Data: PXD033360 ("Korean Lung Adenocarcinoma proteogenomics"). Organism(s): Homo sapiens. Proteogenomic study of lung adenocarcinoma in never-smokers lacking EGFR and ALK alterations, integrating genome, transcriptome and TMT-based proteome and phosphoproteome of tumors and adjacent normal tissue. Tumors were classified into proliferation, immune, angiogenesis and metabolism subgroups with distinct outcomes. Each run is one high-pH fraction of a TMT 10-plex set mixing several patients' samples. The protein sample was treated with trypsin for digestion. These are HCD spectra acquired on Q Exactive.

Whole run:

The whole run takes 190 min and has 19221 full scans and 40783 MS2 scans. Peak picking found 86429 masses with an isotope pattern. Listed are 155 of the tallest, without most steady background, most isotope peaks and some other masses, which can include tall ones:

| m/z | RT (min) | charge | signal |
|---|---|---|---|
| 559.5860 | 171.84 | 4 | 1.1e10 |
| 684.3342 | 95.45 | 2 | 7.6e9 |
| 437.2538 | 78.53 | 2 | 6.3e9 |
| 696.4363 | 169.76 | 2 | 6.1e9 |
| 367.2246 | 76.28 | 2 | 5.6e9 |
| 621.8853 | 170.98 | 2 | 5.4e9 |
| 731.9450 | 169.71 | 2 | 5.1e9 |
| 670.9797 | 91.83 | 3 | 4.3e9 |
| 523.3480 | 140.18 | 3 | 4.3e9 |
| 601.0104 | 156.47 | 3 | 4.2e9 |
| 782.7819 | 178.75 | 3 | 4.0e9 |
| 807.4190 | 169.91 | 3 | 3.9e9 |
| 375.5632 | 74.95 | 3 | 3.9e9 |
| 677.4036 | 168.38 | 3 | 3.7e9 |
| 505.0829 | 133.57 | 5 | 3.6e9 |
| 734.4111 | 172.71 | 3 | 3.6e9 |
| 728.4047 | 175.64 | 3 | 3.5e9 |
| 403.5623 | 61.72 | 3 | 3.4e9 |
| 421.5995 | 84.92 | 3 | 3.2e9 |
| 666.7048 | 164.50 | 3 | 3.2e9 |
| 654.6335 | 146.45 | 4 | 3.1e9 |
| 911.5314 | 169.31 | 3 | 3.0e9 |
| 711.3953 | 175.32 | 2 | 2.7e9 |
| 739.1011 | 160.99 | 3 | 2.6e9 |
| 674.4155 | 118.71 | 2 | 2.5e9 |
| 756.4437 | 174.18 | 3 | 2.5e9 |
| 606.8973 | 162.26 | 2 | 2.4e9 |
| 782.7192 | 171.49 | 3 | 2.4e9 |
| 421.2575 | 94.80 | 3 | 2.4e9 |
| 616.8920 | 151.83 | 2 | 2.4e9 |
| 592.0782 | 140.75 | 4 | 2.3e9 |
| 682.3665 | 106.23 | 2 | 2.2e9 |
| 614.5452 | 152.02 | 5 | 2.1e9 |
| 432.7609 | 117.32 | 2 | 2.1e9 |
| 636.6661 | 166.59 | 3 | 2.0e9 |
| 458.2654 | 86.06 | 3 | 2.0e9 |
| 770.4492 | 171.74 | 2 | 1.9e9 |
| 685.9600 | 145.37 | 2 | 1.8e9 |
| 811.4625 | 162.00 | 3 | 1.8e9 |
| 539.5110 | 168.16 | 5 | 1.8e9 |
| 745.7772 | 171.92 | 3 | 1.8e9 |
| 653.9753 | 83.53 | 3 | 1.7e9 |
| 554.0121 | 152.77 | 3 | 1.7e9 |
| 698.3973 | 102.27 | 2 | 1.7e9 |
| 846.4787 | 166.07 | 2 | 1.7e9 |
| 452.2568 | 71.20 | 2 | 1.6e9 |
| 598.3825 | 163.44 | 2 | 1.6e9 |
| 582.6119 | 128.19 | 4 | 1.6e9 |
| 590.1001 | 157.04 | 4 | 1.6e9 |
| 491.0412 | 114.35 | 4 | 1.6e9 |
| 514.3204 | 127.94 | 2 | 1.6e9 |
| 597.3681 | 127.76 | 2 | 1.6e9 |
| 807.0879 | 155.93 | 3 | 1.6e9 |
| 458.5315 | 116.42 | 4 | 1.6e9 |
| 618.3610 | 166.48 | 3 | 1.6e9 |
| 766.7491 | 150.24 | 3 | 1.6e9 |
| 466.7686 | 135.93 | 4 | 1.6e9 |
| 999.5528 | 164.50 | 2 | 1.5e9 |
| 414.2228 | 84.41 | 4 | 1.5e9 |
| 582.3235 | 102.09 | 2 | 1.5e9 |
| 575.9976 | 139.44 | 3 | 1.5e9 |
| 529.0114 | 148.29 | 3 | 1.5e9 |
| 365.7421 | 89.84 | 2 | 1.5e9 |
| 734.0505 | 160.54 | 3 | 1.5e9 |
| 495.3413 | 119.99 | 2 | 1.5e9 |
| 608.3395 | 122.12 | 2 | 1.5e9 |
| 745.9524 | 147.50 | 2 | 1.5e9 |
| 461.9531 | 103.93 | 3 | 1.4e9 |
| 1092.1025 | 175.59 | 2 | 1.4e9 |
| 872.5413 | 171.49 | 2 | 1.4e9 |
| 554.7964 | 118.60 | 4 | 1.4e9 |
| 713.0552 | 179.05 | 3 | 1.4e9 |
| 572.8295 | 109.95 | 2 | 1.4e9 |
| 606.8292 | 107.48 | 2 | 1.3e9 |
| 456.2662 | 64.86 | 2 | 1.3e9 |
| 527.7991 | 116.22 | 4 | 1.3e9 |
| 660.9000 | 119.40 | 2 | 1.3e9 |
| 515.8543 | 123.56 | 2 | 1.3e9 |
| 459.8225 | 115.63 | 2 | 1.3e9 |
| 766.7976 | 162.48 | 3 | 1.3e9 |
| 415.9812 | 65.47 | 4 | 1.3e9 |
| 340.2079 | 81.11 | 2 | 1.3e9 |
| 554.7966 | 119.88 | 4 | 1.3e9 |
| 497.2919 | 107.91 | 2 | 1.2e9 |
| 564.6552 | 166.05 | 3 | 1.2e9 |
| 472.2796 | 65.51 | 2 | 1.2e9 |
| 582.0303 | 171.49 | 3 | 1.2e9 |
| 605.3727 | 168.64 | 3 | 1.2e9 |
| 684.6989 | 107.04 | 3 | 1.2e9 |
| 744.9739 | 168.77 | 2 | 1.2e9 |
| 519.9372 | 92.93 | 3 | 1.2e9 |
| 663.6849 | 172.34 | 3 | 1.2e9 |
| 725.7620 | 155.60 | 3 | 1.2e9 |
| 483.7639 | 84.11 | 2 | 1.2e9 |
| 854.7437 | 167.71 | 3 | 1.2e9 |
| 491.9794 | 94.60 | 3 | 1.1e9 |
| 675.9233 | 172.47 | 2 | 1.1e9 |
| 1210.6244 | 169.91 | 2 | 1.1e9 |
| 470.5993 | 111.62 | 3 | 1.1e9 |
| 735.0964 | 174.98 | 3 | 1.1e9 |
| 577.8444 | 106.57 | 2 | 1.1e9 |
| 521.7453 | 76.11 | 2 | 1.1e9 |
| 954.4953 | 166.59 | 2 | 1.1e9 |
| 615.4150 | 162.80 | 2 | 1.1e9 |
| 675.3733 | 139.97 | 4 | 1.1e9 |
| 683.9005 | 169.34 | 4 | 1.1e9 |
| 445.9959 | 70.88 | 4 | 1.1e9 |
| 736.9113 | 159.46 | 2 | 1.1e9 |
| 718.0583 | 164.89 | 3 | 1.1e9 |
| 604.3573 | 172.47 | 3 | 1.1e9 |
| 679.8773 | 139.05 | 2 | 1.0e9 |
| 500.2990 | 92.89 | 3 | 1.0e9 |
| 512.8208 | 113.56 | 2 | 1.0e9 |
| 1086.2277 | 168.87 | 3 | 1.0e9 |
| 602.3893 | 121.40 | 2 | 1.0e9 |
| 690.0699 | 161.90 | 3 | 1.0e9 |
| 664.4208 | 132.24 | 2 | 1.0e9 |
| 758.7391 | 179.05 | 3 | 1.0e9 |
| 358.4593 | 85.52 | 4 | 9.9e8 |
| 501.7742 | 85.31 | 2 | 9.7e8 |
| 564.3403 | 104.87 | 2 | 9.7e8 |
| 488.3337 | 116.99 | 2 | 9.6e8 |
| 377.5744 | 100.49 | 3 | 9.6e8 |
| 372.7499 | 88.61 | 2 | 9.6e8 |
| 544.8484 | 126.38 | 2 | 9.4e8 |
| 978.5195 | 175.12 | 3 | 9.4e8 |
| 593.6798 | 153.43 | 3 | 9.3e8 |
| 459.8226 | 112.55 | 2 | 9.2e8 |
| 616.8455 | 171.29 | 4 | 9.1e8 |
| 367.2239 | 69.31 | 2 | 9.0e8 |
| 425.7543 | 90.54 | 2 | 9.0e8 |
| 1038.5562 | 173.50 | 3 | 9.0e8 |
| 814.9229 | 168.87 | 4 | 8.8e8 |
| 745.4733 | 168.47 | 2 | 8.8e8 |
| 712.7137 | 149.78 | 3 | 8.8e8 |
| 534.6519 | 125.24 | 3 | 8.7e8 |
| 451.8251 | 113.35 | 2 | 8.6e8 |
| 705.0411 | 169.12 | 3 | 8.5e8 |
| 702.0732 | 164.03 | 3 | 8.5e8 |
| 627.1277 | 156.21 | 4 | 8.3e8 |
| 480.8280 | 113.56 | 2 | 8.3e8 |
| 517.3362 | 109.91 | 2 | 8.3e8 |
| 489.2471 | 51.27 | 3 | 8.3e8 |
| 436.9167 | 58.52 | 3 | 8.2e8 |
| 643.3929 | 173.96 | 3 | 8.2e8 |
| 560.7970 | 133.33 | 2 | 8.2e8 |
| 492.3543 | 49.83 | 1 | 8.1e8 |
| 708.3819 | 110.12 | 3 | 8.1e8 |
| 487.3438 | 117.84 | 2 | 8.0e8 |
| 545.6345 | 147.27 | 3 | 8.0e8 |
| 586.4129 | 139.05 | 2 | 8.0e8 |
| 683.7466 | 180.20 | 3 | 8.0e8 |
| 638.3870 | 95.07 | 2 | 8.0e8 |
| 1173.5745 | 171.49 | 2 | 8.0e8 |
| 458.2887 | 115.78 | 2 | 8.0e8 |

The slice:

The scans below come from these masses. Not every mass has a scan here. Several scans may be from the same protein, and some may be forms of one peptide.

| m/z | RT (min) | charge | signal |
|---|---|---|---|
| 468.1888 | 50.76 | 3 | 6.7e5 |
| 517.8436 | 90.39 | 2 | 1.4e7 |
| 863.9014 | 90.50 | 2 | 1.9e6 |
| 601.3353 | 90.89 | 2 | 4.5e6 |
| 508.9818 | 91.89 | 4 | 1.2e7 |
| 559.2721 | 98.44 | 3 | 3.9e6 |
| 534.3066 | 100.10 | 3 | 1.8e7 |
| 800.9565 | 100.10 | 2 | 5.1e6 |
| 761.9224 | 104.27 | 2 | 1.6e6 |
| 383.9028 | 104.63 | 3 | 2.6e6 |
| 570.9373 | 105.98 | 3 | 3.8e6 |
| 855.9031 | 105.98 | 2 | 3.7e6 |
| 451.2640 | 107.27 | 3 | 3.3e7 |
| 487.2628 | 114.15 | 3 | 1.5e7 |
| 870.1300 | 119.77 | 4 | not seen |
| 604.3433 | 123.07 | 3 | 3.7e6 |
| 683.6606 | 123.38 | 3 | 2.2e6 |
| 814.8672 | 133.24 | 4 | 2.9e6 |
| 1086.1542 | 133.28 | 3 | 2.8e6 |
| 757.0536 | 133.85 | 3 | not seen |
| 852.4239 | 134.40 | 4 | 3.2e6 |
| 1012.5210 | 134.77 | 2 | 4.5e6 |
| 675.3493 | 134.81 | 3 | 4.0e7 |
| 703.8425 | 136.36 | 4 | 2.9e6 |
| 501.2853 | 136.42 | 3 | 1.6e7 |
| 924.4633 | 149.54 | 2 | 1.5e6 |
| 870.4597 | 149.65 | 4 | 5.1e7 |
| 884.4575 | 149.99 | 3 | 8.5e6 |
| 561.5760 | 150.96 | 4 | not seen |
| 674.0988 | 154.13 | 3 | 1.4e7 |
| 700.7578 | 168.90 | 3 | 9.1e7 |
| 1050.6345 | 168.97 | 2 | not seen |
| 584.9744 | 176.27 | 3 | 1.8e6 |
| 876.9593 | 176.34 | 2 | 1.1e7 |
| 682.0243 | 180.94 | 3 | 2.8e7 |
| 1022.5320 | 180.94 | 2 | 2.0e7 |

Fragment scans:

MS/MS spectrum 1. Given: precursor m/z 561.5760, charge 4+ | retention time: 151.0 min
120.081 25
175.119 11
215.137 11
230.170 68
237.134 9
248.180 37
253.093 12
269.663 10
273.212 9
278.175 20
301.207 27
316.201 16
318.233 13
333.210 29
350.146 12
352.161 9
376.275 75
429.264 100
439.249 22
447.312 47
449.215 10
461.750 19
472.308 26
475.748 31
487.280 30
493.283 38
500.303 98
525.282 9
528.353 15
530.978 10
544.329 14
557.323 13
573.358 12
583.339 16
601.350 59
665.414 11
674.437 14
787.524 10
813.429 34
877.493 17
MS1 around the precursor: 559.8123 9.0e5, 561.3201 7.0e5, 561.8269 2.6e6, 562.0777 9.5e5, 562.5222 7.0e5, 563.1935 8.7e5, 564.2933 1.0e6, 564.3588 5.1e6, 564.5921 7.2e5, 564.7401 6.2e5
Peptide call: [TMT6plex]-AQATPDHVLFM[Oxidation]LLNAK[TMT6plex]
Conf.: fairly high, 90%
Fragment matches:
120.081 imm(F)
230.170 intact tag
237.134 internal-HV
253.093 internal-DH
273.212 a1
301.207 b1
350.146 internal-PDH
352.161 internal-DHV
376.275 y1
429.264 b2
447.312 y2
449.215 internal-PDHV
472.308 a3
475.748 b7++
500.303 b3
525.282 b8++
544.329 y3-NH3
573.358 a4
583.339 b4-H2O
601.350 b4
674.437 y4
787.524 y5
813.429 b6

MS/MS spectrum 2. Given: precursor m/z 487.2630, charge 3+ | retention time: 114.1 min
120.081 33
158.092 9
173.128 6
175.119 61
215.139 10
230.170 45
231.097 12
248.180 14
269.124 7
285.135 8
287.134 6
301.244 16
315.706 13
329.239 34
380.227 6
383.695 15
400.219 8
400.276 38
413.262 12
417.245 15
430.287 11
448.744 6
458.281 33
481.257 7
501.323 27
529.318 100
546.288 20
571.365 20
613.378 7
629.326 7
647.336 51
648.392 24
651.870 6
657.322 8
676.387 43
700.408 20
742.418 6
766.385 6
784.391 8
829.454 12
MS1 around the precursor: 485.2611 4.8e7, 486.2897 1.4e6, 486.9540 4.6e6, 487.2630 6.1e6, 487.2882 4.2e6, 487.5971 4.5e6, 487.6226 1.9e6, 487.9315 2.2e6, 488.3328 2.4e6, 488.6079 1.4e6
Peptide call: [TMT6plex]-VAEFHTELER
Conf.: high, 99%
Fragment matches:
120.081 imm(F)
158.092 y1-NH3
175.119 y1
230.170 intact tag
231.097 internal-TE
285.135 internal-FH
287.134 y2-NH3
301.244 a1
329.239 b1
383.695 y6-H2O++
400.219 y3-NH3
400.276 b2
417.245 y3
448.744 b6-H2O++
481.257 prec-H2O+++
501.323 a3
529.318 b3
546.288 y4
629.326 y5-H2O
647.336 y5
648.392 a4
676.387 b4
766.385 y6-H2O
784.391 y6
Another precursor seems to contribute: [TMT6plex]-VELEETVVRR, 3+, precursor 486.95. Ions: y3 430.287, b2 458.281, b3 571.365, b4 700.408, b5 829.454

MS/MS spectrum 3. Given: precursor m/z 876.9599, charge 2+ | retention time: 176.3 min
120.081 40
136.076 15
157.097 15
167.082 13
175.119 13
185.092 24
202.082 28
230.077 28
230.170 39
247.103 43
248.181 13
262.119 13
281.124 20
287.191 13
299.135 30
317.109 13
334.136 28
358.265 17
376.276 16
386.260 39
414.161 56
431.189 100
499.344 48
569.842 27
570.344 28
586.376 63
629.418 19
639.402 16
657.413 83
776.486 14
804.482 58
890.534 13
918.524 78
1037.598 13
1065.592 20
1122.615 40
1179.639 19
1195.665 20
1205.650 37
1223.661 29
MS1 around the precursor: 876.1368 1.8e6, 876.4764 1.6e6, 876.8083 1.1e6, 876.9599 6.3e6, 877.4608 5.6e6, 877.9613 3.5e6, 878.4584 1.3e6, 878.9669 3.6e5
Peptide call: [TMT6plex]-GVLSAFNFGTVPSNN
Conf.: high, 99%
Fragment matches:
120.081 imm(F)
157.097 internal-PS-CO
167.082 internal-PS-H2O
185.092 internal-PS
202.082 internal-SN
230.077 y2-NH3
230.170 intact tag
247.103 y2
262.119 internal-FN
281.124 internal-PSN-H2O
287.191 b1
299.135 internal-PSN
317.109 y3-NH3
334.136 y3
358.265 a2
386.260 b2
414.161 y4-NH3
431.189 y4
499.344 b3
586.376 b4
629.418 a5
639.402 b5-H2O
657.413 b5
776.486 a6
804.482 b6
890.534 a7
918.524 b7
1037.598 a8
1065.592 b8
1122.615 b9
1195.665 a10
1205.650 b10-H2O
1223.661 b10

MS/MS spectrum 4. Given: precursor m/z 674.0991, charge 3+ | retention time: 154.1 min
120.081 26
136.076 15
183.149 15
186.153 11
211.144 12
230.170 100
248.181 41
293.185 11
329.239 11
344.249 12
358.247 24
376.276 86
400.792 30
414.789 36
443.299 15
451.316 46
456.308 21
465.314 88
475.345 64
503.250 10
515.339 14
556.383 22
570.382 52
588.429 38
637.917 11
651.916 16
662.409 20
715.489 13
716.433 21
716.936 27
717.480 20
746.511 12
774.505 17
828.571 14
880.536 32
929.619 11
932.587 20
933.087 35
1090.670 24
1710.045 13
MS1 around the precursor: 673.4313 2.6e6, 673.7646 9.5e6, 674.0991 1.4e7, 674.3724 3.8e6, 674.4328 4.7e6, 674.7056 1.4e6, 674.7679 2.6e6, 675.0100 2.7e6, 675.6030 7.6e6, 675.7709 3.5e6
Peptide call: [TMT6plex]-QK[TMT6plex]LTPLYELVK[TMT6plex] isolated at M+1
Conf.: high, 99%
Fragment matches:
136.076 imm(Y)
183.149 internal-PL-CO
211.144 internal-PL
230.170 intact tag
358.247 b2++
376.276 y1
414.789 b3++
456.308 b4-H2O++
465.314 b4++
475.345 y2
503.250 internal-PLYE
570.382 b6++
588.429 y3
651.916 b7++
715.489 b2
716.433 b8++
716.936 b8++ isotope
828.571 b3
880.536 y5
929.619 b4
1090.670 y7

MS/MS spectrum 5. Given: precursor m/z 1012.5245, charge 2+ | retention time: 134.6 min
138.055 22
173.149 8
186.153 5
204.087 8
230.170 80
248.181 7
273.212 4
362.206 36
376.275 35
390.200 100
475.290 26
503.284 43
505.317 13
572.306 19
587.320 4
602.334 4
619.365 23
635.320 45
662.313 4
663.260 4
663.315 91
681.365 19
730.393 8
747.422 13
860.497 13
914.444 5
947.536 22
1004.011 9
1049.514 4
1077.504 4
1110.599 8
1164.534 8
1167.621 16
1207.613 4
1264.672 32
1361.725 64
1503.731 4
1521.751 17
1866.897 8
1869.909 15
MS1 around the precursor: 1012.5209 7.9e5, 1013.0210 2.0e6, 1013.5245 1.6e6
Peptide call: [TMT6plex]-C[Carbamidomethyl]IC[Carbamidomethyl]PPGYSLQNEK[TMT6plex]
Conf.: high, 99%
Fragment matches:
230.170 intact tag
362.206 a1
376.275 y1
390.200 b1
475.290 a2
503.284 b2
505.317 y2
602.334 y3-NH3
619.365 y3
635.320 a3
663.315 b3
681.365 y10++
730.393 y4-NH3
747.422 y4
860.497 y5
914.444 b6
947.536 y6
1004.011 prec-NH3++
1049.514 a7
1077.504 b7
1110.599 y7
1164.534 b8
1167.621 y8
1264.672 y9
1361.725 y10
1503.731 y11-H2O
1521.751 y11

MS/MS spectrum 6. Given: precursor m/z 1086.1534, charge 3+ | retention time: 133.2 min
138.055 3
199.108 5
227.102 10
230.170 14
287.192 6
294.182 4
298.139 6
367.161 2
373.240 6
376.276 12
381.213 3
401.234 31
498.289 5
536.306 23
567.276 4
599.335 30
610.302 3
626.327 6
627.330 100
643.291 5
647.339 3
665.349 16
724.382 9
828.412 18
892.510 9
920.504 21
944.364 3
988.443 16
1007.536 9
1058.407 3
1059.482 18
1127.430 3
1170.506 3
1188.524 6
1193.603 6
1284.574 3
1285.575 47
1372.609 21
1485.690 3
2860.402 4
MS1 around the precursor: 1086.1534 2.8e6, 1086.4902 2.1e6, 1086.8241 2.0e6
Peptide call: [TMT6plex]-GNPEPPVSGEM[Oxidation]DDNSLSPEAC[Carbamidomethyl]YEC[Carbamidomethyl]K[TMT6plex]
Conf.: high, 99%
Fragment matches:
199.108 internal-PE-CO
227.102 internal-PE
230.170 intact tag
287.192 b1
294.182 internal-PPV
298.139 internal-PEA
373.240 a2
376.276 y1
381.213 internal-PPVS
401.234 b2
498.289 b3
536.306 y2
567.276 internal-PPVSGE
599.335 a4
610.302 b4-NH3
627.330 b4
643.291 y8++
647.339 y3-H2O
665.349 y3
724.382 b5
828.412 y4
892.510 a7
920.504 b7
988.443 y5
1007.536 b8
1059.482 y6
1170.506 y7-H2O
1188.524 y7
1193.603 b10
1285.575 y8
1372.609 y9
1485.690 y10

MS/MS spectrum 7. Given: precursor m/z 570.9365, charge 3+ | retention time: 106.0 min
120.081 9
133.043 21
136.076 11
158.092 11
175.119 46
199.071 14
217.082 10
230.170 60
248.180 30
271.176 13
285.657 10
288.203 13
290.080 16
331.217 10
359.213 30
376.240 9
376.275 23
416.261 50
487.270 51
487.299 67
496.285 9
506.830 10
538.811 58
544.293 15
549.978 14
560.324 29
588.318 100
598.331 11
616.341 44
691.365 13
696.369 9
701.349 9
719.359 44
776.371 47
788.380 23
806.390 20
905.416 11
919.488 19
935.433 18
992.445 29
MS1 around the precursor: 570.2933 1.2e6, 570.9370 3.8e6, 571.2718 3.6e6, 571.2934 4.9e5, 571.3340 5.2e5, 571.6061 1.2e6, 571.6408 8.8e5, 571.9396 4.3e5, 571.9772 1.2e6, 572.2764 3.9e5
Peptide call: [TMT6plex]-EQTMSEC[Carbamidomethyl]EAGALR
Conf.: high, 99%
Fragment matches:
133.043 imm(C(cam))
158.092 y1-NH3
175.119 y1
199.071 internal-SE-H2O
217.082 internal-SE
230.170 intact tag
271.176 y2-NH3
288.203 y2
290.080 internal-EC[Carbamidomethyl]
331.217 a1
359.213 b1
416.261 y4
487.270 b2
487.299 y5
560.324 a3
588.318 b3
598.331 y6-H2O
616.341 y6
691.365 a4
701.349 b4-H2O
719.359 b4
776.371 y7
788.380 b5-H2O
806.390 b5
905.416 y8
935.433 b6
992.445 y9

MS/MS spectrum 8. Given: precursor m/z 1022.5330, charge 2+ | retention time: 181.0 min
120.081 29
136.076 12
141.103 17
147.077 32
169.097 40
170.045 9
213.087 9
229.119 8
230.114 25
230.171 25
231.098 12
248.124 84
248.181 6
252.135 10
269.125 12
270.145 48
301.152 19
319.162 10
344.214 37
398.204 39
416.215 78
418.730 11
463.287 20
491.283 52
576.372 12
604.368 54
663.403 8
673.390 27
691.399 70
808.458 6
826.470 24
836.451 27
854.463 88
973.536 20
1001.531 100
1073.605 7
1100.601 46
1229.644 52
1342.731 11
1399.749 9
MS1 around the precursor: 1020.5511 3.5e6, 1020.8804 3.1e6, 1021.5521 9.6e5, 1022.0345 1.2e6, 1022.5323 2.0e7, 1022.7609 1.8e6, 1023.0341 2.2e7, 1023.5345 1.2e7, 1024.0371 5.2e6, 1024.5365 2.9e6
Peptide call: [TMT6plex]-NFLSYFVELGTQPATQ
Conf.: high, 99%
Fragment matches:
120.081 imm(F)
136.076 imm(Y)
141.103 internal-PA-CO
147.077 y1
169.097 internal-PA
229.119 internal-VE
230.114 y2-H2O
230.171 intact tag
231.098 y2-NH3
248.124 y2
252.135 internal-PAT-H2O
270.145 internal-PAT
301.152 y3-H2O
319.162 y3
344.214 b1
398.204 y4-H2O
416.215 y4
463.287 a2
491.283 b2
576.372 a3
604.368 b3
663.403 a4
673.390 b4-H2O
691.399 b4
826.470 a5
836.451 b5-H2O
854.463 b5
973.536 a6
1001.531 b6
1100.601 b7
1229.644 b8
1342.731 b9
1399.749 b10

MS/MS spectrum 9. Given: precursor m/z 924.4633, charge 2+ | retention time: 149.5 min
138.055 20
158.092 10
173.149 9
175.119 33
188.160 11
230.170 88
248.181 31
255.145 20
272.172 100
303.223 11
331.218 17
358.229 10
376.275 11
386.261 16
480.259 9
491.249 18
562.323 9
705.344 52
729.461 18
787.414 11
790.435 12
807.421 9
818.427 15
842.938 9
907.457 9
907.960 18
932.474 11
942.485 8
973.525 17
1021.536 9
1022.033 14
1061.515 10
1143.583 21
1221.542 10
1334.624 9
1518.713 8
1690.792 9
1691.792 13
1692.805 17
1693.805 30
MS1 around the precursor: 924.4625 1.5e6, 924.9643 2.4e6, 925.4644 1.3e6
Peptide call: [TMT6plex]-TC[Carbamidomethyl]VDINEC[Carbamidomethyl]LLEPR
Conf.: high, 99%
Fragment matches:
158.092 y1-NH3
175.119 y1
230.170 intact tag
255.145 y2-NH3
272.172 y2
303.223 a1
331.218 b1
491.249 b2
562.323 a3
705.344 b4
787.414 y6
790.435 a5
818.427 b5
932.474 b6
1061.515 b7
1143.583 y9
1221.542 b8
1334.624 b9

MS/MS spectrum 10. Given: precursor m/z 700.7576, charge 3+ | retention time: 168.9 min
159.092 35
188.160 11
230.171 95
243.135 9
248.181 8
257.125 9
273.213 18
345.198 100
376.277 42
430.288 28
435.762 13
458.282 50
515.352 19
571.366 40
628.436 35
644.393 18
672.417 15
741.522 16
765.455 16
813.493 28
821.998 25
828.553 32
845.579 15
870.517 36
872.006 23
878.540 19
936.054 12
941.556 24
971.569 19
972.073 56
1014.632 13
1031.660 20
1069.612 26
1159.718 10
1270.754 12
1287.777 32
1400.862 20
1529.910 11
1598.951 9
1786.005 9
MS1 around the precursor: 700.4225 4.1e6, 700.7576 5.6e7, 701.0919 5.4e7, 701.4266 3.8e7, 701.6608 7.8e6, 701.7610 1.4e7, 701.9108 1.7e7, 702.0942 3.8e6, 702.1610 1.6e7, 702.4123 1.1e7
Peptide call: [TMT6plex]-DILEIGAQWSILRK[TMT6plex]
Conf.: high, 99%
Fragment matches:
159.092 imm(W)
230.171 intact tag
243.135 internal-LE
257.125 internal-GAQ
345.198 b1
376.277 y1
430.288 a2
458.282 b2
515.352 y2-NH3
571.366 b3
628.436 y3-NH3
644.393 y9++
741.522 y4-NH3
765.455 y11++
813.493 b5
821.998 y12++
828.553 y5-NH3
845.579 y5
870.517 b6
878.540 y13++
941.556 b7
1014.632 y6-NH3
1031.660 y6
1069.612 b8
1159.718 y7
1270.754 y9-NH3
1287.777 y9
1400.862 y10
1529.910 y11

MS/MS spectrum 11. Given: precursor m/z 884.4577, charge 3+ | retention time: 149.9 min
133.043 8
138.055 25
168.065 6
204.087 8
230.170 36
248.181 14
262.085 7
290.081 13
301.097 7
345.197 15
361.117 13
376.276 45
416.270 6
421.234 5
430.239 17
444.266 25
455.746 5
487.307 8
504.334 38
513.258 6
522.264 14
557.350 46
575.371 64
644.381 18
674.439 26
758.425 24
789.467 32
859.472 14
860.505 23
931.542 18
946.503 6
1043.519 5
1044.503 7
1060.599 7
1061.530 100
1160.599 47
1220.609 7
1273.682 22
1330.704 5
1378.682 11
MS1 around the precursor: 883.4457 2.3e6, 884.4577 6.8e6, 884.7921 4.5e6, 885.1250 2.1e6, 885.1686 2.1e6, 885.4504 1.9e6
Peptide call: [TMT6plex]-DVISNTSDVIGTC[Carbamidomethyl]EAADVAQK[TMT6plex]
Conf.: high, 99%
Fragment matches:
133.043 imm(C(cam))
230.170 intact tag
262.085 internal-TC[Carbamidomethyl]
290.081 internal-C[Carbamidomethyl]E
345.197 b1
361.117 internal-C[Carbamidomethyl]EA
376.276 y1
416.270 a2
444.266 b2
487.307 y2-NH3
504.334 y2
557.350 b3
575.371 y3
644.381 b4
674.439 y4
758.425 b5
789.467 y5
859.472 b6
860.505 y6
931.542 y7
946.503 b7
1043.519 b8-H2O
1044.503 b8-NH3
1061.530 b8
1160.599 b9
1220.609 y9
1273.682 b10
1330.704 b11
1378.682 y11

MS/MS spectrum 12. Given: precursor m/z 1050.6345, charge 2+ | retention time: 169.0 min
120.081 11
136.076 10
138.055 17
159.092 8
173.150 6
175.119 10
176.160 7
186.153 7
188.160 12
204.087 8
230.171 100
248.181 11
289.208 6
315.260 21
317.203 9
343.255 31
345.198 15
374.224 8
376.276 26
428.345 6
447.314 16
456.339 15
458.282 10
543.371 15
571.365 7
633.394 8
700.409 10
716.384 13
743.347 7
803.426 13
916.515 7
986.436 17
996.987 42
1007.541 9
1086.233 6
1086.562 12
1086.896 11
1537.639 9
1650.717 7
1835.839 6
Same neutral mass as scan 10, at another charge and at about the same time. The peaks in common include scan 10's b1, b2, b3 and y1.
Peptide call: [TMT6plex]-DILEIGAQWSILRK[TMT6plex]
Conf.: fairly high, 90%
Fragment matches:
159.092 imm(W)
230.171 intact tag
317.203 a1
345.198 b1
376.276 y1
458.282 b2
543.371 a3
571.365 b3
700.409 b4

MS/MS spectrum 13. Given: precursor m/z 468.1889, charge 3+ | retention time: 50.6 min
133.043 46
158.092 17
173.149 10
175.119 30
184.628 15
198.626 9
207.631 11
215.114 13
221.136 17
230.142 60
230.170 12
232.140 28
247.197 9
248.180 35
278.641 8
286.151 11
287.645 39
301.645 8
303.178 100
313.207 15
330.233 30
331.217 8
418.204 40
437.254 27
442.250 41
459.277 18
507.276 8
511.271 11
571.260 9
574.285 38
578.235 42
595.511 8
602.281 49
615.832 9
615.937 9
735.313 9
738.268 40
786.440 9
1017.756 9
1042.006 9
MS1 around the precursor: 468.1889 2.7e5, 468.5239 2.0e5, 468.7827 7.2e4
Peptide call: [TMT6plex]-M[Oxidation]QC[Carbamidomethyl]C[Carbamidomethyl]C[Carbamidomethyl]DAGR
Conf.: high, 99%
Fragment matches:
133.043 imm(C(cam))
158.092 y1-NH3
175.119 y1
215.114 y2-NH3
230.170 intact tag
232.140 y2
286.151 y3-NH3
303.178 y3
418.204 y4
578.235 y5
738.268 y6

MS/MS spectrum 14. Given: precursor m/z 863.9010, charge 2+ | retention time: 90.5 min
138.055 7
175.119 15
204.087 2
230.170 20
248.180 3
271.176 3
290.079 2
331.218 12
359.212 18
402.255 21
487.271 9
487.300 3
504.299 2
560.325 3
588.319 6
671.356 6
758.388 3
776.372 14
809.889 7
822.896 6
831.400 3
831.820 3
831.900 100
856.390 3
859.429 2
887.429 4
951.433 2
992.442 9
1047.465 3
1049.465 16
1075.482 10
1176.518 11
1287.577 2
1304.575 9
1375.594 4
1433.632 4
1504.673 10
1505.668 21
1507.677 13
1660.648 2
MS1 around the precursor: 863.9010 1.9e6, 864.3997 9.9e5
Compared with scan 7, this peptide measures about 16.00 Da heavier. Recurring here: scan 7's b1, b2, b3, y1, y5, y7 and y9. Moved by the same mass: scan 7's b6 to 951.433.
Peptide call: [TMT6plex]-EQTM[Oxidation]SEC[Carbamidomethyl]EAGALR
Conf.: high, 99%
Fragment matches:
175.119 y1
230.170 intact tag
271.176 y2-NH3
331.218 a1
359.212 b1
487.271 b2
487.300 y5
560.325 a3
588.319 b3
671.356 b4-CH4SO
758.388 b5-CH4SO
776.372 y7
831.900 prec-CH4SO++
887.429 b6-CH4SO
951.433 b6
992.442 y9
1047.465 b7-CH4SO
1075.482 y10-CH4SO
1375.594 b11-CH4SO

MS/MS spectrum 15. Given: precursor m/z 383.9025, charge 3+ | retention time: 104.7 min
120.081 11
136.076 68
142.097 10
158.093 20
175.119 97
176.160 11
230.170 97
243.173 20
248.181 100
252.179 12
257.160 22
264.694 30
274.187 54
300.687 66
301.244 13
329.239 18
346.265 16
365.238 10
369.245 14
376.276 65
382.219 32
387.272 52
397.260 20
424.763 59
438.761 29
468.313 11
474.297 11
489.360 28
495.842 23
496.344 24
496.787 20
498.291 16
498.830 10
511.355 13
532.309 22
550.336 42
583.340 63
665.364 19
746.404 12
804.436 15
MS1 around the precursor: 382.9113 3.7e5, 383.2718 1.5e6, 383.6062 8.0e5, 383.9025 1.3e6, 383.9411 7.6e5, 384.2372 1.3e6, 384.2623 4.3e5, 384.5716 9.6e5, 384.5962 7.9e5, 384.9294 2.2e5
Peptide call: [TMT6plex]-VRDYLVR
Conf.: high, 99%
Fragment matches:
136.076 imm(Y)
158.093 y1-NH3
175.119 y1
230.170 intact tag
243.173 b2++
257.160 y2-NH3
274.187 y2
300.687 b3++
301.244 a1
329.239 b1
382.219 b4++
387.272 y3
438.761 b5++
468.313 b2-NH3
550.336 y4
583.340 b3-NH3
665.364 y5
746.404 b4-NH3
804.436 y6-NH3

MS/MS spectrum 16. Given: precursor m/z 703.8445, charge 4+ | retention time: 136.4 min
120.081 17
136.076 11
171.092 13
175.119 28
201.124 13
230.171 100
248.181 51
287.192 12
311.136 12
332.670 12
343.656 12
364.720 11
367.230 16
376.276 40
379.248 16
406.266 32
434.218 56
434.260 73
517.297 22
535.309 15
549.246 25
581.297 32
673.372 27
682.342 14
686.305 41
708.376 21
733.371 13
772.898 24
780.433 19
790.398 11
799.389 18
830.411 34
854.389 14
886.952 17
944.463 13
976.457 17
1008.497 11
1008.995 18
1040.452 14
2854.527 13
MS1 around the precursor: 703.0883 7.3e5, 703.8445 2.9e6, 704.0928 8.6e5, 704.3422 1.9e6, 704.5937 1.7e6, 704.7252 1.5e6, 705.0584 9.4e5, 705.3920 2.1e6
Peptide call: [TMT6plex]-GFM[Oxidation]TN[Deamidated]GADIDEC[Carbamidomethyl]K[TMT6plex]VIHDVC[Carbamidomethyl]R
Conf.: high, 98%
Fragment matches:
120.081 imm(F)
175.119 y1
230.171 intact tag
287.192 b1
343.656 y5++
406.266 a2
434.218 y3
434.260 b2
517.297 b3-CH4SO
549.246 y4
581.297 b3
682.342 b4
686.305 y5
708.376 y9++
733.371 b5-CH4SO
772.898 y10++
790.398 b6-CH4SO
799.389 y6
830.411 y11++
854.389 b6
886.952 y12++
944.463 y13++
976.457 b8-CH4SO
1008.497 y15++
1008.995 y15++ isotope
1040.452 b8

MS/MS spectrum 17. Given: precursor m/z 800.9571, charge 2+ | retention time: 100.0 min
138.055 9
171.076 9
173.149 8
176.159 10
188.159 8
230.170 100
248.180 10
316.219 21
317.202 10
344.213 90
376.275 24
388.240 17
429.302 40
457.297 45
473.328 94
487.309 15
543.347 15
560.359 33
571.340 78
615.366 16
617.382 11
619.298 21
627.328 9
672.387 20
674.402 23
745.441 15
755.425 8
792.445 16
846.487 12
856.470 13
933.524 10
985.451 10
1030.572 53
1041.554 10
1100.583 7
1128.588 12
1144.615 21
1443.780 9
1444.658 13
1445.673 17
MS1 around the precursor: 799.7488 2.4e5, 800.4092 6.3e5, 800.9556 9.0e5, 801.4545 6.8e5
Peptide call: [TMT6plex]-NINPSTANSPK[TMT6plex]
Conf.: high, 99%
Fragment matches:
230.170 intact tag
316.219 a1
344.213 b1
376.275 y1
429.302 a2
457.297 b2
473.328 y2
543.347 a3
560.359 y3
571.340 b3
674.402 y4
745.441 y5
755.425 b5
792.445 prec-NH3++
846.487 y6
856.470 b6
933.524 y7
1030.572 y8
1041.554 b8
1100.583 a9
1128.588 b9
1144.615 y9

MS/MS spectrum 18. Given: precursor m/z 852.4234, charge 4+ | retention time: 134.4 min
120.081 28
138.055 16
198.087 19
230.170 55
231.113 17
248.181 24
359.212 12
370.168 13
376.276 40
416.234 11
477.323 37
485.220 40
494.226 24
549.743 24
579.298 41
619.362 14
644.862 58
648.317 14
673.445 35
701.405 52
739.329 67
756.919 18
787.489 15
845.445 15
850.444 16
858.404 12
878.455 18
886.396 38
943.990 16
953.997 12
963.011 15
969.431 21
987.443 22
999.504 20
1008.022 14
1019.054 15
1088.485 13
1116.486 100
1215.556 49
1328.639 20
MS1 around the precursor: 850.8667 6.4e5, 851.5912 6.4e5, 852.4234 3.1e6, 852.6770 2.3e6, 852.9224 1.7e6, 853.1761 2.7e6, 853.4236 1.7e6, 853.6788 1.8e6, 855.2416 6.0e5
Peptide call: [TMT6plex]-EGYC[Carbamidomethyl]FTEVLQNM[Oxidation]C[Carbamidomethyl]QIGSSNRNPVTK[TMT6plex]
Conf.: high, 99%
Fragment matches:
120.081 imm(F)
230.170 intact tag
359.212 b1
376.276 y1
416.234 b2
477.323 y2
579.298 b3
644.862 y10++
673.445 y4
701.405 y11++
739.329 b4
756.919 y12-NH3++
787.489 y5
845.445 y13++
858.404 a5
886.396 b5
969.431 b6-H2O
987.443 b6
1088.485 a7
1116.486 b7
1215.556 b8
1328.639 b9

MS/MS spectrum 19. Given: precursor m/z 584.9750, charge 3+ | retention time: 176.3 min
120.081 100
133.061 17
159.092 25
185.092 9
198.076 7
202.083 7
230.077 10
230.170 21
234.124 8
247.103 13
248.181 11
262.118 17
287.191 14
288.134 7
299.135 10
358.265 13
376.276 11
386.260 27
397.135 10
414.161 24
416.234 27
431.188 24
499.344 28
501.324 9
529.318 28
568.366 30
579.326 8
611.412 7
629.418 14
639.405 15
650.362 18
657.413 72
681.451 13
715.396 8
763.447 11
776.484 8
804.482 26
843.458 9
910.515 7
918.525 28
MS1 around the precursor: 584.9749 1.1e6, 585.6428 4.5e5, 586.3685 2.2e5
The same neutral mass as scan 3, at another charge and at about the same time. Recurring here: that scan's b1, b2, b3, b5, b6, b7, y2 and y4.
Peptide call: [TMT6plex]-GVLSAFNFGTVPSNN
Conf.: high, 99%
Fragment matches:
120.081 imm(F)
133.061 y1
185.092 internal-PS
202.083 internal-SN
230.077 y2-NH3
230.170 intact tag
234.124 internal-FN-CO
247.103 y2
262.118 internal-FN
287.191 b1
299.135 internal-PSN
358.265 a2
386.260 b2
414.161 y4-NH3
431.188 y4
499.344 b3
568.366 b4-H2O
629.418 a5
639.405 b5-H2O
657.413 b5
776.484 a6
804.482 b6
918.525 b7

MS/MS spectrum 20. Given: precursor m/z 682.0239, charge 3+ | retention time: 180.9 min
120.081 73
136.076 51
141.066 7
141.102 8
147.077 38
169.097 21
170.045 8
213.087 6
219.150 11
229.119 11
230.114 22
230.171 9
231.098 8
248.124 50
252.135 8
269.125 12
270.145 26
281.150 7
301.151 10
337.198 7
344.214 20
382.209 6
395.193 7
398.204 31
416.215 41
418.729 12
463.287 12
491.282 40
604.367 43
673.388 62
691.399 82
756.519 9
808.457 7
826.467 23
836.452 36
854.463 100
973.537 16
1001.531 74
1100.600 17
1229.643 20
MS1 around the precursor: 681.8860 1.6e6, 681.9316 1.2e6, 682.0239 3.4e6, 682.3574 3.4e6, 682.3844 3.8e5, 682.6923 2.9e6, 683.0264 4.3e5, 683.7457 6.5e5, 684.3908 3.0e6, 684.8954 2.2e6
Same neutral mass as scan 8, in a different charge state and at about the same time. The peaks in common include scan 8's b4, b5, b6, b7, b8, y1, y2 and y4.
Peptide call: [TMT6plex]-NFLSYFVELGTQPATQ
Conf.: high, 99%
Fragment matches:
120.081 imm(F)
136.076 imm(Y)
141.102 internal-PA-CO
147.077 y1
169.097 internal-PA
229.119 internal-VE
230.114 y2-H2O
230.171 intact tag
231.098 y2-NH3
248.124 y2
252.135 internal-PAT-H2O
270.145 internal-PAT
301.151 y3-H2O
344.214 b1
398.204 y4-H2O
416.215 y4
463.287 a2
491.282 b2
604.367 b3
673.388 b4-H2O
691.399 b4
826.467 a5
836.452 b5-H2O
854.463 b5
973.537 a6
1001.531 b6
1100.600 b7
1229.643 b8

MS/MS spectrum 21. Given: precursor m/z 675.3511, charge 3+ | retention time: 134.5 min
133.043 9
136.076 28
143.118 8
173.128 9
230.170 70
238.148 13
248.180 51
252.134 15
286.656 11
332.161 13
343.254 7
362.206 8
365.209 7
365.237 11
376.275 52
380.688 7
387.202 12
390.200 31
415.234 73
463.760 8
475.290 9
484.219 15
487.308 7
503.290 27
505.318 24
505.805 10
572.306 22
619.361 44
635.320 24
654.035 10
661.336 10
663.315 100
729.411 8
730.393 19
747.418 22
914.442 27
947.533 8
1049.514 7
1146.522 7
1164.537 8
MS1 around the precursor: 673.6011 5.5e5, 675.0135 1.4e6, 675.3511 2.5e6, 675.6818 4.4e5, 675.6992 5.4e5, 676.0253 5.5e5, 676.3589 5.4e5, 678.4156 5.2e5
Same neutral mass as scan 5, in a different charge state and at about the same time. Recurring here: scan 5's b3, b6, b8, y1, y2, y3, y4 and y6.
Peptide call: [TMT6plex]-C[Carbamidomethyl]IC[Carbamidomethyl]PPGYSLQNEK[TMT6plex]
Conf.: high, 99%
Fragment matches:
133.043 imm(C(cam))
136.076 imm(Y)
230.170 intact tag
252.134 internal-PPG
362.206 a1
365.209 y4-H2O++
376.275 y1
390.200 b1
475.290 a2
487.308 y2-H2O
503.290 b2
505.318 y2
619.361 y3
635.320 a3
663.315 b3
729.411 y4-H2O
730.393 y4-NH3
747.418 y4
914.442 b6
947.533 y6
1146.522 b8-H2O
1164.537 b8

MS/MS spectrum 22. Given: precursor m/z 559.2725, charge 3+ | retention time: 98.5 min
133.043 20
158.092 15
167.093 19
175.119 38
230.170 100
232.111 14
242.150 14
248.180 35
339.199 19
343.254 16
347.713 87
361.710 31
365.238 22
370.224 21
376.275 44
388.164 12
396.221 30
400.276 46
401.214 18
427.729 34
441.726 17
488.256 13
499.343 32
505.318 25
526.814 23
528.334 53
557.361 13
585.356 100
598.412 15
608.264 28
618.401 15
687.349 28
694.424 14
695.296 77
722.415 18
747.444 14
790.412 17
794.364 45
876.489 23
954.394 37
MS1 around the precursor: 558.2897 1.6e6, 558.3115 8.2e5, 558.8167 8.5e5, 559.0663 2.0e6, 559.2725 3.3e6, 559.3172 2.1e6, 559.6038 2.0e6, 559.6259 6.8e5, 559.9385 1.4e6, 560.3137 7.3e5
Peptide call: [TMT6plex]-IGQGHC[Carbamidomethyl]VSGMGMGR
Conf.: high, 99%
Fragment matches:
133.043 imm(C(cam))
158.092 y1-NH3
175.119 y1
230.170 intact tag
343.254 b1
361.710 b5++
400.276 b2
441.726 b6++
528.334 b3
557.361 a4
585.356 b4
608.264 y6
694.424 a5
695.296 y7
722.415 b5
794.364 y8
954.394 y9

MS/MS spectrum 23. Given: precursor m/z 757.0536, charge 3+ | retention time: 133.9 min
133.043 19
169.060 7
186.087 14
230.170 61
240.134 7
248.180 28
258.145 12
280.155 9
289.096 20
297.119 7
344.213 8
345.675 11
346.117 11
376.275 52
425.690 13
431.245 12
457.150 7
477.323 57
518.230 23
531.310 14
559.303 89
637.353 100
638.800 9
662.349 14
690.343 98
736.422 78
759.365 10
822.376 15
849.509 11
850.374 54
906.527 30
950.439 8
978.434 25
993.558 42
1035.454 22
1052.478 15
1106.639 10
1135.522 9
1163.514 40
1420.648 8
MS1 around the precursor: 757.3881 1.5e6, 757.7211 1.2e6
Peptide call: [TMT6plex]-SNQMC[Carbamidomethyl]QGQLSGIVC[Carbamidomethyl]TK[TMT6plex]
Conf.: high, 99%
Fragment matches:
133.043 imm(C(cam))
186.087 internal-QG
230.170 intact tag
240.134 internal-LSG-H2O
258.145 internal-LSG
289.096 internal-C[Carbamidomethyl]Q
346.117 internal-C[Carbamidomethyl]QG
376.275 y1
431.245 b2
477.323 y2
531.310 a3
559.303 b3
637.353 y3
662.349 a4
690.343 b4
736.422 y4
822.376 a5
849.509 y5
850.374 b5
906.527 y6
950.439 a6
978.434 b6
993.558 y7
1035.454 b7
1106.639 y8
1135.522 a8
1163.514 b8
1420.648 b11

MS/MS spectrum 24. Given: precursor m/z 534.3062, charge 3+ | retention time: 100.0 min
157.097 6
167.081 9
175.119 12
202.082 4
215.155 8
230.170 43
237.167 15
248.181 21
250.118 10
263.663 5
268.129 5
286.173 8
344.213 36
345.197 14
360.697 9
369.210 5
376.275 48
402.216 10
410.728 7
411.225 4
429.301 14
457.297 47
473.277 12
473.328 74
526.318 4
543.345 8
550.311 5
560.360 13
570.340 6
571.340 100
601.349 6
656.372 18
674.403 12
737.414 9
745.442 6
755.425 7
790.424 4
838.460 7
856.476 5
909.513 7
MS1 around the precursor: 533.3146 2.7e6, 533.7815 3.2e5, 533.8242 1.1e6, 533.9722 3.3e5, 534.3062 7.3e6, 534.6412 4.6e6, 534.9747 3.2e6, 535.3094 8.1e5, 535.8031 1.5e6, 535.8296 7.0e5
Same neutral mass as scan 17, at another charge and at about the same time. Shared peaks include scan 17's b3, b5, b6, y1, y2, y3, y4 and y5.
Peptide call: [TMT6plex]-NINPSTANSPK[TMT6plex]
Conf.: high, 99%
Fragment matches:
202.082 internal-NS
230.170 intact tag
237.167 y2++
344.213 b1
376.275 y1
429.301 a2
457.297 b2
473.328 y2
543.345 a3
560.360 y3
571.340 b3
674.403 y4
737.414 b5-H2O
745.442 y5
755.425 b5
838.460 b6-H2O
856.476 b6

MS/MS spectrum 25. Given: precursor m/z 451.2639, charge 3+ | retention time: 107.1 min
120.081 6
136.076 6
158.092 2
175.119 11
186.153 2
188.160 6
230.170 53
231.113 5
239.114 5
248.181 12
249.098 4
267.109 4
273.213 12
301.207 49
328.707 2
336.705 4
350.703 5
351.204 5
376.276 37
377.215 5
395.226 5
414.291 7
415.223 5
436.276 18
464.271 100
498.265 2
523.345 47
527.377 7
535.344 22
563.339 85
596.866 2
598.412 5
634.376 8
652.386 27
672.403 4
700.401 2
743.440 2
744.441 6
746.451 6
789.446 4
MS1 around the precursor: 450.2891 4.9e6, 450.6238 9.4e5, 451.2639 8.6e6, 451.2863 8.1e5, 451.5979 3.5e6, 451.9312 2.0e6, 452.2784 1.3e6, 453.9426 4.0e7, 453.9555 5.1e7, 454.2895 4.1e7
Peptide call: [TMT6plex]-AYVHEFK[TMT6plex]
Conf.: high, 99%
Fragment matches:
120.081 imm(F)
136.076 imm(Y)
230.170 intact tag
239.114 internal-HE-CO
249.098 internal-HE-H2O
267.109 internal-HE
273.213 a1
301.207 b1
350.703 b4++
376.276 y1
395.226 y4++
415.223 b5++
436.276 a2
464.271 b2
523.345 y2
535.344 a3
563.339 b3
634.376 y3-H2O
652.386 y3
672.403 a4
700.401 b4
789.446 y4

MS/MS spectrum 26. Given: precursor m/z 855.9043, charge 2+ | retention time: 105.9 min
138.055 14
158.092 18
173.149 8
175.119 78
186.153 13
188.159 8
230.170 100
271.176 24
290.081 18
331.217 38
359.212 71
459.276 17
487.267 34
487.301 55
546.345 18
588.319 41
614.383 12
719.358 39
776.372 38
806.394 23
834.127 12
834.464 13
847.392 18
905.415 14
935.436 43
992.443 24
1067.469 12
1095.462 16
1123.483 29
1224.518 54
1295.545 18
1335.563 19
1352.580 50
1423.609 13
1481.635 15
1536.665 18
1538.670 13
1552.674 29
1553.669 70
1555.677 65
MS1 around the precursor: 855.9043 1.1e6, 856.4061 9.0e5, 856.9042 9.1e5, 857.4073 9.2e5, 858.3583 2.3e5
The same neutral mass as scan 7, in a different charge state and at about the same time. The peaks in common include scan 7's b4, b5, b6, y1, y5, y7, y8 and y9.
Peptide call: [TMT6plex]-EQTMSEC[Carbamidomethyl]EAGALR
Conf.: high, 99%
Fragment matches:
158.092 y1-NH3
175.119 y1
230.170 intact tag
271.176 y2-NH3
290.081 internal-EC[Carbamidomethyl]
331.217 a1
359.212 b1
459.276 a2
487.267 b2
487.301 y5
588.319 b3
719.358 b4
776.372 y7
806.394 b5
847.392 prec-NH3++
905.415 y8
935.436 b6
992.443 y9
1067.469 a7
1095.462 b7
1123.483 y10
1224.518 b8
1295.545 b9
1335.563 b10-NH3
1352.580 b10
1423.609 b11
1536.665 b12

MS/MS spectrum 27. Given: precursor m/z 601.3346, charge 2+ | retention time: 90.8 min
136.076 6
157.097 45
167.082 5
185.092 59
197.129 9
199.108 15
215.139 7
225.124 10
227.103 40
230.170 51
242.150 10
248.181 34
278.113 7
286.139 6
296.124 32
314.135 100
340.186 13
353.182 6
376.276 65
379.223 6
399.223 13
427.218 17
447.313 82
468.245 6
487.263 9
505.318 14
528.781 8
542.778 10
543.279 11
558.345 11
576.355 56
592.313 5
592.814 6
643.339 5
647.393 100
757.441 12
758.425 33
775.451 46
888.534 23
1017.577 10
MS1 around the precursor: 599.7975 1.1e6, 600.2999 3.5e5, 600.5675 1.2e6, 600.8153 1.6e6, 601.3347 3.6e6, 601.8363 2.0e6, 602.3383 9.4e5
Peptide call: SPELQAEAK[TMT6plex]
Conf.: high, 99%
Fragment matches:
157.097 a2
167.082 b2-H2O
185.092 b2
199.108 internal-PE-CO
227.103 internal-PE
230.170 intact tag
242.150 internal-LQ
286.139 a3
296.124 b3-H2O
314.135 b3
340.186 internal-PEL
376.276 y1
379.223 y5-H2O++
399.223 a4
427.218 b4
447.313 y2
468.245 internal-PELQ
558.345 y3-H2O
576.355 y3
647.393 y4
757.441 y5-H2O
758.425 y5-NH3
775.451 y5
888.534 y6
1017.577 y7

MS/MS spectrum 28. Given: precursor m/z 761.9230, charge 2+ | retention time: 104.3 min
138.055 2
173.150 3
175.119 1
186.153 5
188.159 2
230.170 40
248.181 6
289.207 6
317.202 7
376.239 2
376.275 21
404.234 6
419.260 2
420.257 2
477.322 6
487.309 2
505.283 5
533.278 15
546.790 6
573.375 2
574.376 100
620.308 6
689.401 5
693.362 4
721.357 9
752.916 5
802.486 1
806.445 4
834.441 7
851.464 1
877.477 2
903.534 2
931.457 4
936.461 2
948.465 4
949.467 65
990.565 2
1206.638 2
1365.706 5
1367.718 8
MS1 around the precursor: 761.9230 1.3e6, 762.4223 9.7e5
Peptide call: [TMT6plex]-SSESTLDPTK[TMT6plex]
Conf.: high, 99%
Fragment matches:
230.170 intact tag
289.207 a1
317.202 b1
376.239 a2
376.275 y1
404.234 b2
477.322 y2
505.283 a3
533.278 b3
574.376 y3
620.308 b4
689.401 y4
693.362 a5
721.357 b5
752.916 prec-H2O++
802.486 y5
806.445 a6
834.441 b6
903.534 y6
931.457 b7-H2O
949.467 b7
990.565 y7
1206.638 y9

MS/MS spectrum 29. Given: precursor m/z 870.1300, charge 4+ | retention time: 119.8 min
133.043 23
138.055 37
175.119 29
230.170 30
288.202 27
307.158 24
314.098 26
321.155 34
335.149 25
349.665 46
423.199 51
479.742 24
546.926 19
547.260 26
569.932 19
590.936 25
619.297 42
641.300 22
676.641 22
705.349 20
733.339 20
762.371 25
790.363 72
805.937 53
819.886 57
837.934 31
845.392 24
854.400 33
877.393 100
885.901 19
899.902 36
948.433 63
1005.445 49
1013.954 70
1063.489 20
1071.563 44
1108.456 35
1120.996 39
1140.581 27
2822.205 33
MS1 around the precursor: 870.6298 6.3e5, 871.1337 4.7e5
Peptide call: [TMT6plex]-C[Carbamidomethyl]NHGFILSHNNDC[Carbamidomethyl]IDVDEC[Carbamidomethyl]ASGNGNLC[Carbamidomethyl]R
Conf.: high, 99%
Fragment matches:
133.043 imm(C(cam))
175.119 y1
230.170 intact tag
321.155 b3++
335.149 y2
349.665 b4++
423.199 b5++
479.742 b6++
546.926 b12+++
547.260 b12+++ isotope
619.297 y5
641.300 b3
705.349 b10++
733.339 y6
762.371 b11++
790.363 y7
819.886 b12++
845.392 b5
877.393 y8
899.902 b13++
948.433 y9
1005.445 b15-NH3++
1013.954 b15++
1063.489 b16++
1071.563 b7
1108.456 y10
1120.996 b17++
1140.581 b8-H2O

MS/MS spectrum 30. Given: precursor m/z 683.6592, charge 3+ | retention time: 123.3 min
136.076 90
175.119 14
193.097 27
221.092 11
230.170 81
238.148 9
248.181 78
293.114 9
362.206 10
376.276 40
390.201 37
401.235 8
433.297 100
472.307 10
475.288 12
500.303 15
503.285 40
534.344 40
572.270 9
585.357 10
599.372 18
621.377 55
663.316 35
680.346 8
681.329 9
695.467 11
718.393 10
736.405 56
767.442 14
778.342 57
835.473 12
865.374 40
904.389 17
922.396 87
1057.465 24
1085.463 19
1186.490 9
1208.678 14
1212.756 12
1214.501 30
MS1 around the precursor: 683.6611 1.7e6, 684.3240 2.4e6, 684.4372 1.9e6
Peptide call: [TMT6plex]-C[Carbamidomethyl]IC[Carbamidomethyl]N[Deamidated]SGYEVDSTGK[TMT6plex]
Conf.: high, 99%
Fragment matches:
136.076 imm(Y)
193.097 internal-GY-CO
221.092 internal-GY
230.170 intact tag
293.114 internal-YE
362.206 a1
376.276 y1
390.201 b1
433.297 y2
475.288 a2
503.285 b2
534.344 y3
621.377 y4
663.316 b3
718.393 y5-H2O
736.405 y5
778.342 b4
835.473 y6
865.374 b5
904.389 b6-H2O
922.396 b6
1057.465 a7
1085.463 b7
1214.501 b8

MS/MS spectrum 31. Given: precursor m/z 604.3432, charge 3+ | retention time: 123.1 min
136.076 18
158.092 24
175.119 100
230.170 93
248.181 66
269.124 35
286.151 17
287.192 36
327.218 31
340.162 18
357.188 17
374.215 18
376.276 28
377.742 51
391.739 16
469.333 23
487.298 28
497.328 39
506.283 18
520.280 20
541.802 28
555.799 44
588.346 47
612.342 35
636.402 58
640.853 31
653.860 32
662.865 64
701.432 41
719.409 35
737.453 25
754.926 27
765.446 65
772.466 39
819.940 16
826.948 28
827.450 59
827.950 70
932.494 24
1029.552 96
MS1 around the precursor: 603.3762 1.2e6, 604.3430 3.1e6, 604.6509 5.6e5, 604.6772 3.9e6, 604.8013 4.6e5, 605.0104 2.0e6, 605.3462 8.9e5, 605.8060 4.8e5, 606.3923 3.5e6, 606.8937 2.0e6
Peptide call: [TMT6plex]-GPLREPC[Carbamidomethyl]ALTLAQR
Conf.: high, 99%
Fragment matches:
158.092 y1-NH3
175.119 y1
230.170 intact tag
286.151 y2-NH3
287.192 b1
327.218 b4++
357.188 y3-NH3
374.215 y3
391.739 b5++
469.333 a3
487.298 y4
497.328 b3
520.280 b7++
555.799 b8++
588.346 y5
612.342 b9++
636.402 b4-NH3
653.860 b10-H2O++
662.865 b10++
701.432 y6
719.409 b11++
754.926 b12++
765.446 b5-NH3
772.466 y7
932.494 y8
1029.552 y9

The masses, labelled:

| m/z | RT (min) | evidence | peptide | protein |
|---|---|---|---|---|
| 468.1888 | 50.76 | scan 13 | [TMT6plex]-M[Oxidation]QC[Carbamidomethyl]C[Carbamidomethyl]C[Carbamidomethyl]DAGR | FBN1 |
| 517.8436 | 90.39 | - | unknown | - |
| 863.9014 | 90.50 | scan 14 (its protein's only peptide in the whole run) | [TMT6plex]-EQTM[Oxidation]SEC[Carbamidomethyl]EAGALR | C7 (rests on one peptide) |
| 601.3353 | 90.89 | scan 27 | SPELQAEAK[TMT6plex] | APOA2 |
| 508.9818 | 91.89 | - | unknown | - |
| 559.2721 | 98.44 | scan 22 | [TMT6plex]-IGQGHC[Carbamidomethyl]VSGMGMGR | FBN1 |
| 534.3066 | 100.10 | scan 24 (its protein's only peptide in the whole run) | [TMT6plex]-NINPSTANSPK[TMT6plex] | YAP1 (rests on one peptide) |
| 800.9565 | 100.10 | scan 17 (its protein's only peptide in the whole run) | [TMT6plex]-NINPSTANSPK[TMT6plex] | YAP1 (rests on one peptide) |
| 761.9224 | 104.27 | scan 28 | [TMT6plex]-SSESTLDPTK[TMT6plex] | FBN1 |
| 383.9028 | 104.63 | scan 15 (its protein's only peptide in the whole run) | [TMT6plex]-VRDYLVR | GTPBP1 (rests on one peptide) |
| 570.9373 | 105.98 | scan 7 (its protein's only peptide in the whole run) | [TMT6plex]-EQTMSEC[Carbamidomethyl]EAGALR | C7 (rests on one peptide) |
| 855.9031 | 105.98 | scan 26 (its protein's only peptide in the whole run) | [TMT6plex]-EQTMSEC[Carbamidomethyl]EAGALR | C7 (rests on one peptide) |
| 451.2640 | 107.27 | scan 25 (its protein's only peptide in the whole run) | [TMT6plex]-AYVHEFK[TMT6plex] | RNPEP (rests on one peptide) |
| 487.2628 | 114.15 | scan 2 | [TMT6plex]-VAEFHTELER | PSMD8 |
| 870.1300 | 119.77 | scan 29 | [TMT6plex]-C[Carbamidomethyl]NHGFILSHNNDC[Carbamidomethyl]IDVDEC[Carbamidomethyl]ASGNGNLC[Carbamidomethyl]R | FBN1 |
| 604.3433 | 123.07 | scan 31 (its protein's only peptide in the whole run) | [TMT6plex]-GPLREPC[Carbamidomethyl]ALTLAQR | OCRL (rests on one peptide) |
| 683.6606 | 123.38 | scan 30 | [TMT6plex]-C[Carbamidomethyl]IC[Carbamidomethyl]N[Deamidated]SGYEVDSTGK[TMT6plex] | FBN1 |
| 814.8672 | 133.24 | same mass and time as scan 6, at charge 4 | [TMT6plex]-GNPEPPVSGEM[Oxidation]DDNSLSPEAC[Carbamidomethyl]YEC[Carbamidomethyl]K[TMT6plex] | FBN1 |
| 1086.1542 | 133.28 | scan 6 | [TMT6plex]-GNPEPPVSGEM[Oxidation]DDNSLSPEAC[Carbamidomethyl]YEC[Carbamidomethyl]K[TMT6plex] | FBN1 |
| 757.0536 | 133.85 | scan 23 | [TMT6plex]-SNQMC[Carbamidomethyl]QGQLSGIVC[Carbamidomethyl]TK[TMT6plex] | FBN1 |
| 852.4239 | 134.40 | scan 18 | [TMT6plex]-EGYC[Carbamidomethyl]FTEVLQNM[Oxidation]C[Carbamidomethyl]QIGSSNRNPVTK[TMT6plex] | FBN1 |
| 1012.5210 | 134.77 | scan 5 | [TMT6plex]-C[Carbamidomethyl]IC[Carbamidomethyl]PPGYSLQNEK[TMT6plex] | FBN1 |
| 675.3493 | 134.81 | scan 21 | [TMT6plex]-C[Carbamidomethyl]IC[Carbamidomethyl]PPGYSLQNEK[TMT6plex] | FBN1 |
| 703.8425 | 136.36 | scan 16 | [TMT6plex]-GFM[Oxidation]TN[Deamidated]GADIDEC[Carbamidomethyl]K[TMT6plex]VIHDVC[Carbamidomethyl]R | FBN1 |
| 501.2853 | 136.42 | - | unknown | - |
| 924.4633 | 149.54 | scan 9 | [TMT6plex]-TC[Carbamidomethyl]VDINEC[Carbamidomethyl]LLEPR | FBN1 |
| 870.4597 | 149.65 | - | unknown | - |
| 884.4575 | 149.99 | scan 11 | [TMT6plex]-DVISNTSDVIGTC[Carbamidomethyl]EAADVAQK[TMT6plex] | SLK |
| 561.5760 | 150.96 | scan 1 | [TMT6plex]-AQATPDHVLFM[Oxidation]LLNAK[TMT6plex] | DIP2B |
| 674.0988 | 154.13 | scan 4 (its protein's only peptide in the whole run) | [TMT6plex]-QK[TMT6plex]LTPLYELVK[TMT6plex] isolated at M+1 | C7 (rests on one peptide) |
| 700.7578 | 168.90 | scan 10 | [TMT6plex]-DILEIGAQWSILRK[TMT6plex] | PSMD8 |
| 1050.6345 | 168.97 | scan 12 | [TMT6plex]-DILEIGAQWSILRK[TMT6plex] | PSMD8 |
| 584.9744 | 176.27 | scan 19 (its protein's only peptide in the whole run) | [TMT6plex]-GVLSAFNFGTVPSNN | IPO8 (rests on one peptide) |
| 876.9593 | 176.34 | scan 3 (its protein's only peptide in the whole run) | [TMT6plex]-GVLSAFNFGTVPSNN | IPO8 (rests on one peptide) |
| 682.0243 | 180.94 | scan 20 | [TMT6plex]-NFLSYFVELGTQPATQ | APOA2 |
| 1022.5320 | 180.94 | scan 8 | [TMT6plex]-NFLSYFVELGTQPATQ | APOA2 |

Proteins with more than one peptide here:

- Scans 2, 10 and 12: 2 peptides of 26S proteasome non-ATPase regulatory subunit 8 (PSMD8, P48556). These scans cover residues 146-159 and 205-214 of its 350 residues.
- Scans 4, 7, 14 and 26: 2 peptides of Complement component C7 (C7, P10643). These scans cover residues 419-429 and 812-824 of its 843 residues.
- Scans 5, 6, 9, 13, 16, 18, 21, 22, 23, 28, 29 and 30: 11 peptides of Fibrillin-1 (FBN1, P35555). These scans cover residues 191-206, 356-364, 748-761, 833-842, 1916-1943, 1970-1982, 1998-2010, 2336-2360, 2395-2414 and 2681-2719 of its 2871 residues.
- Scans 8, 20 and 27: 2 peptides of Apolipoprotein A-II (APOA2, P02652). These scans cover residues 54-62 and 85-100 of its 100 residues.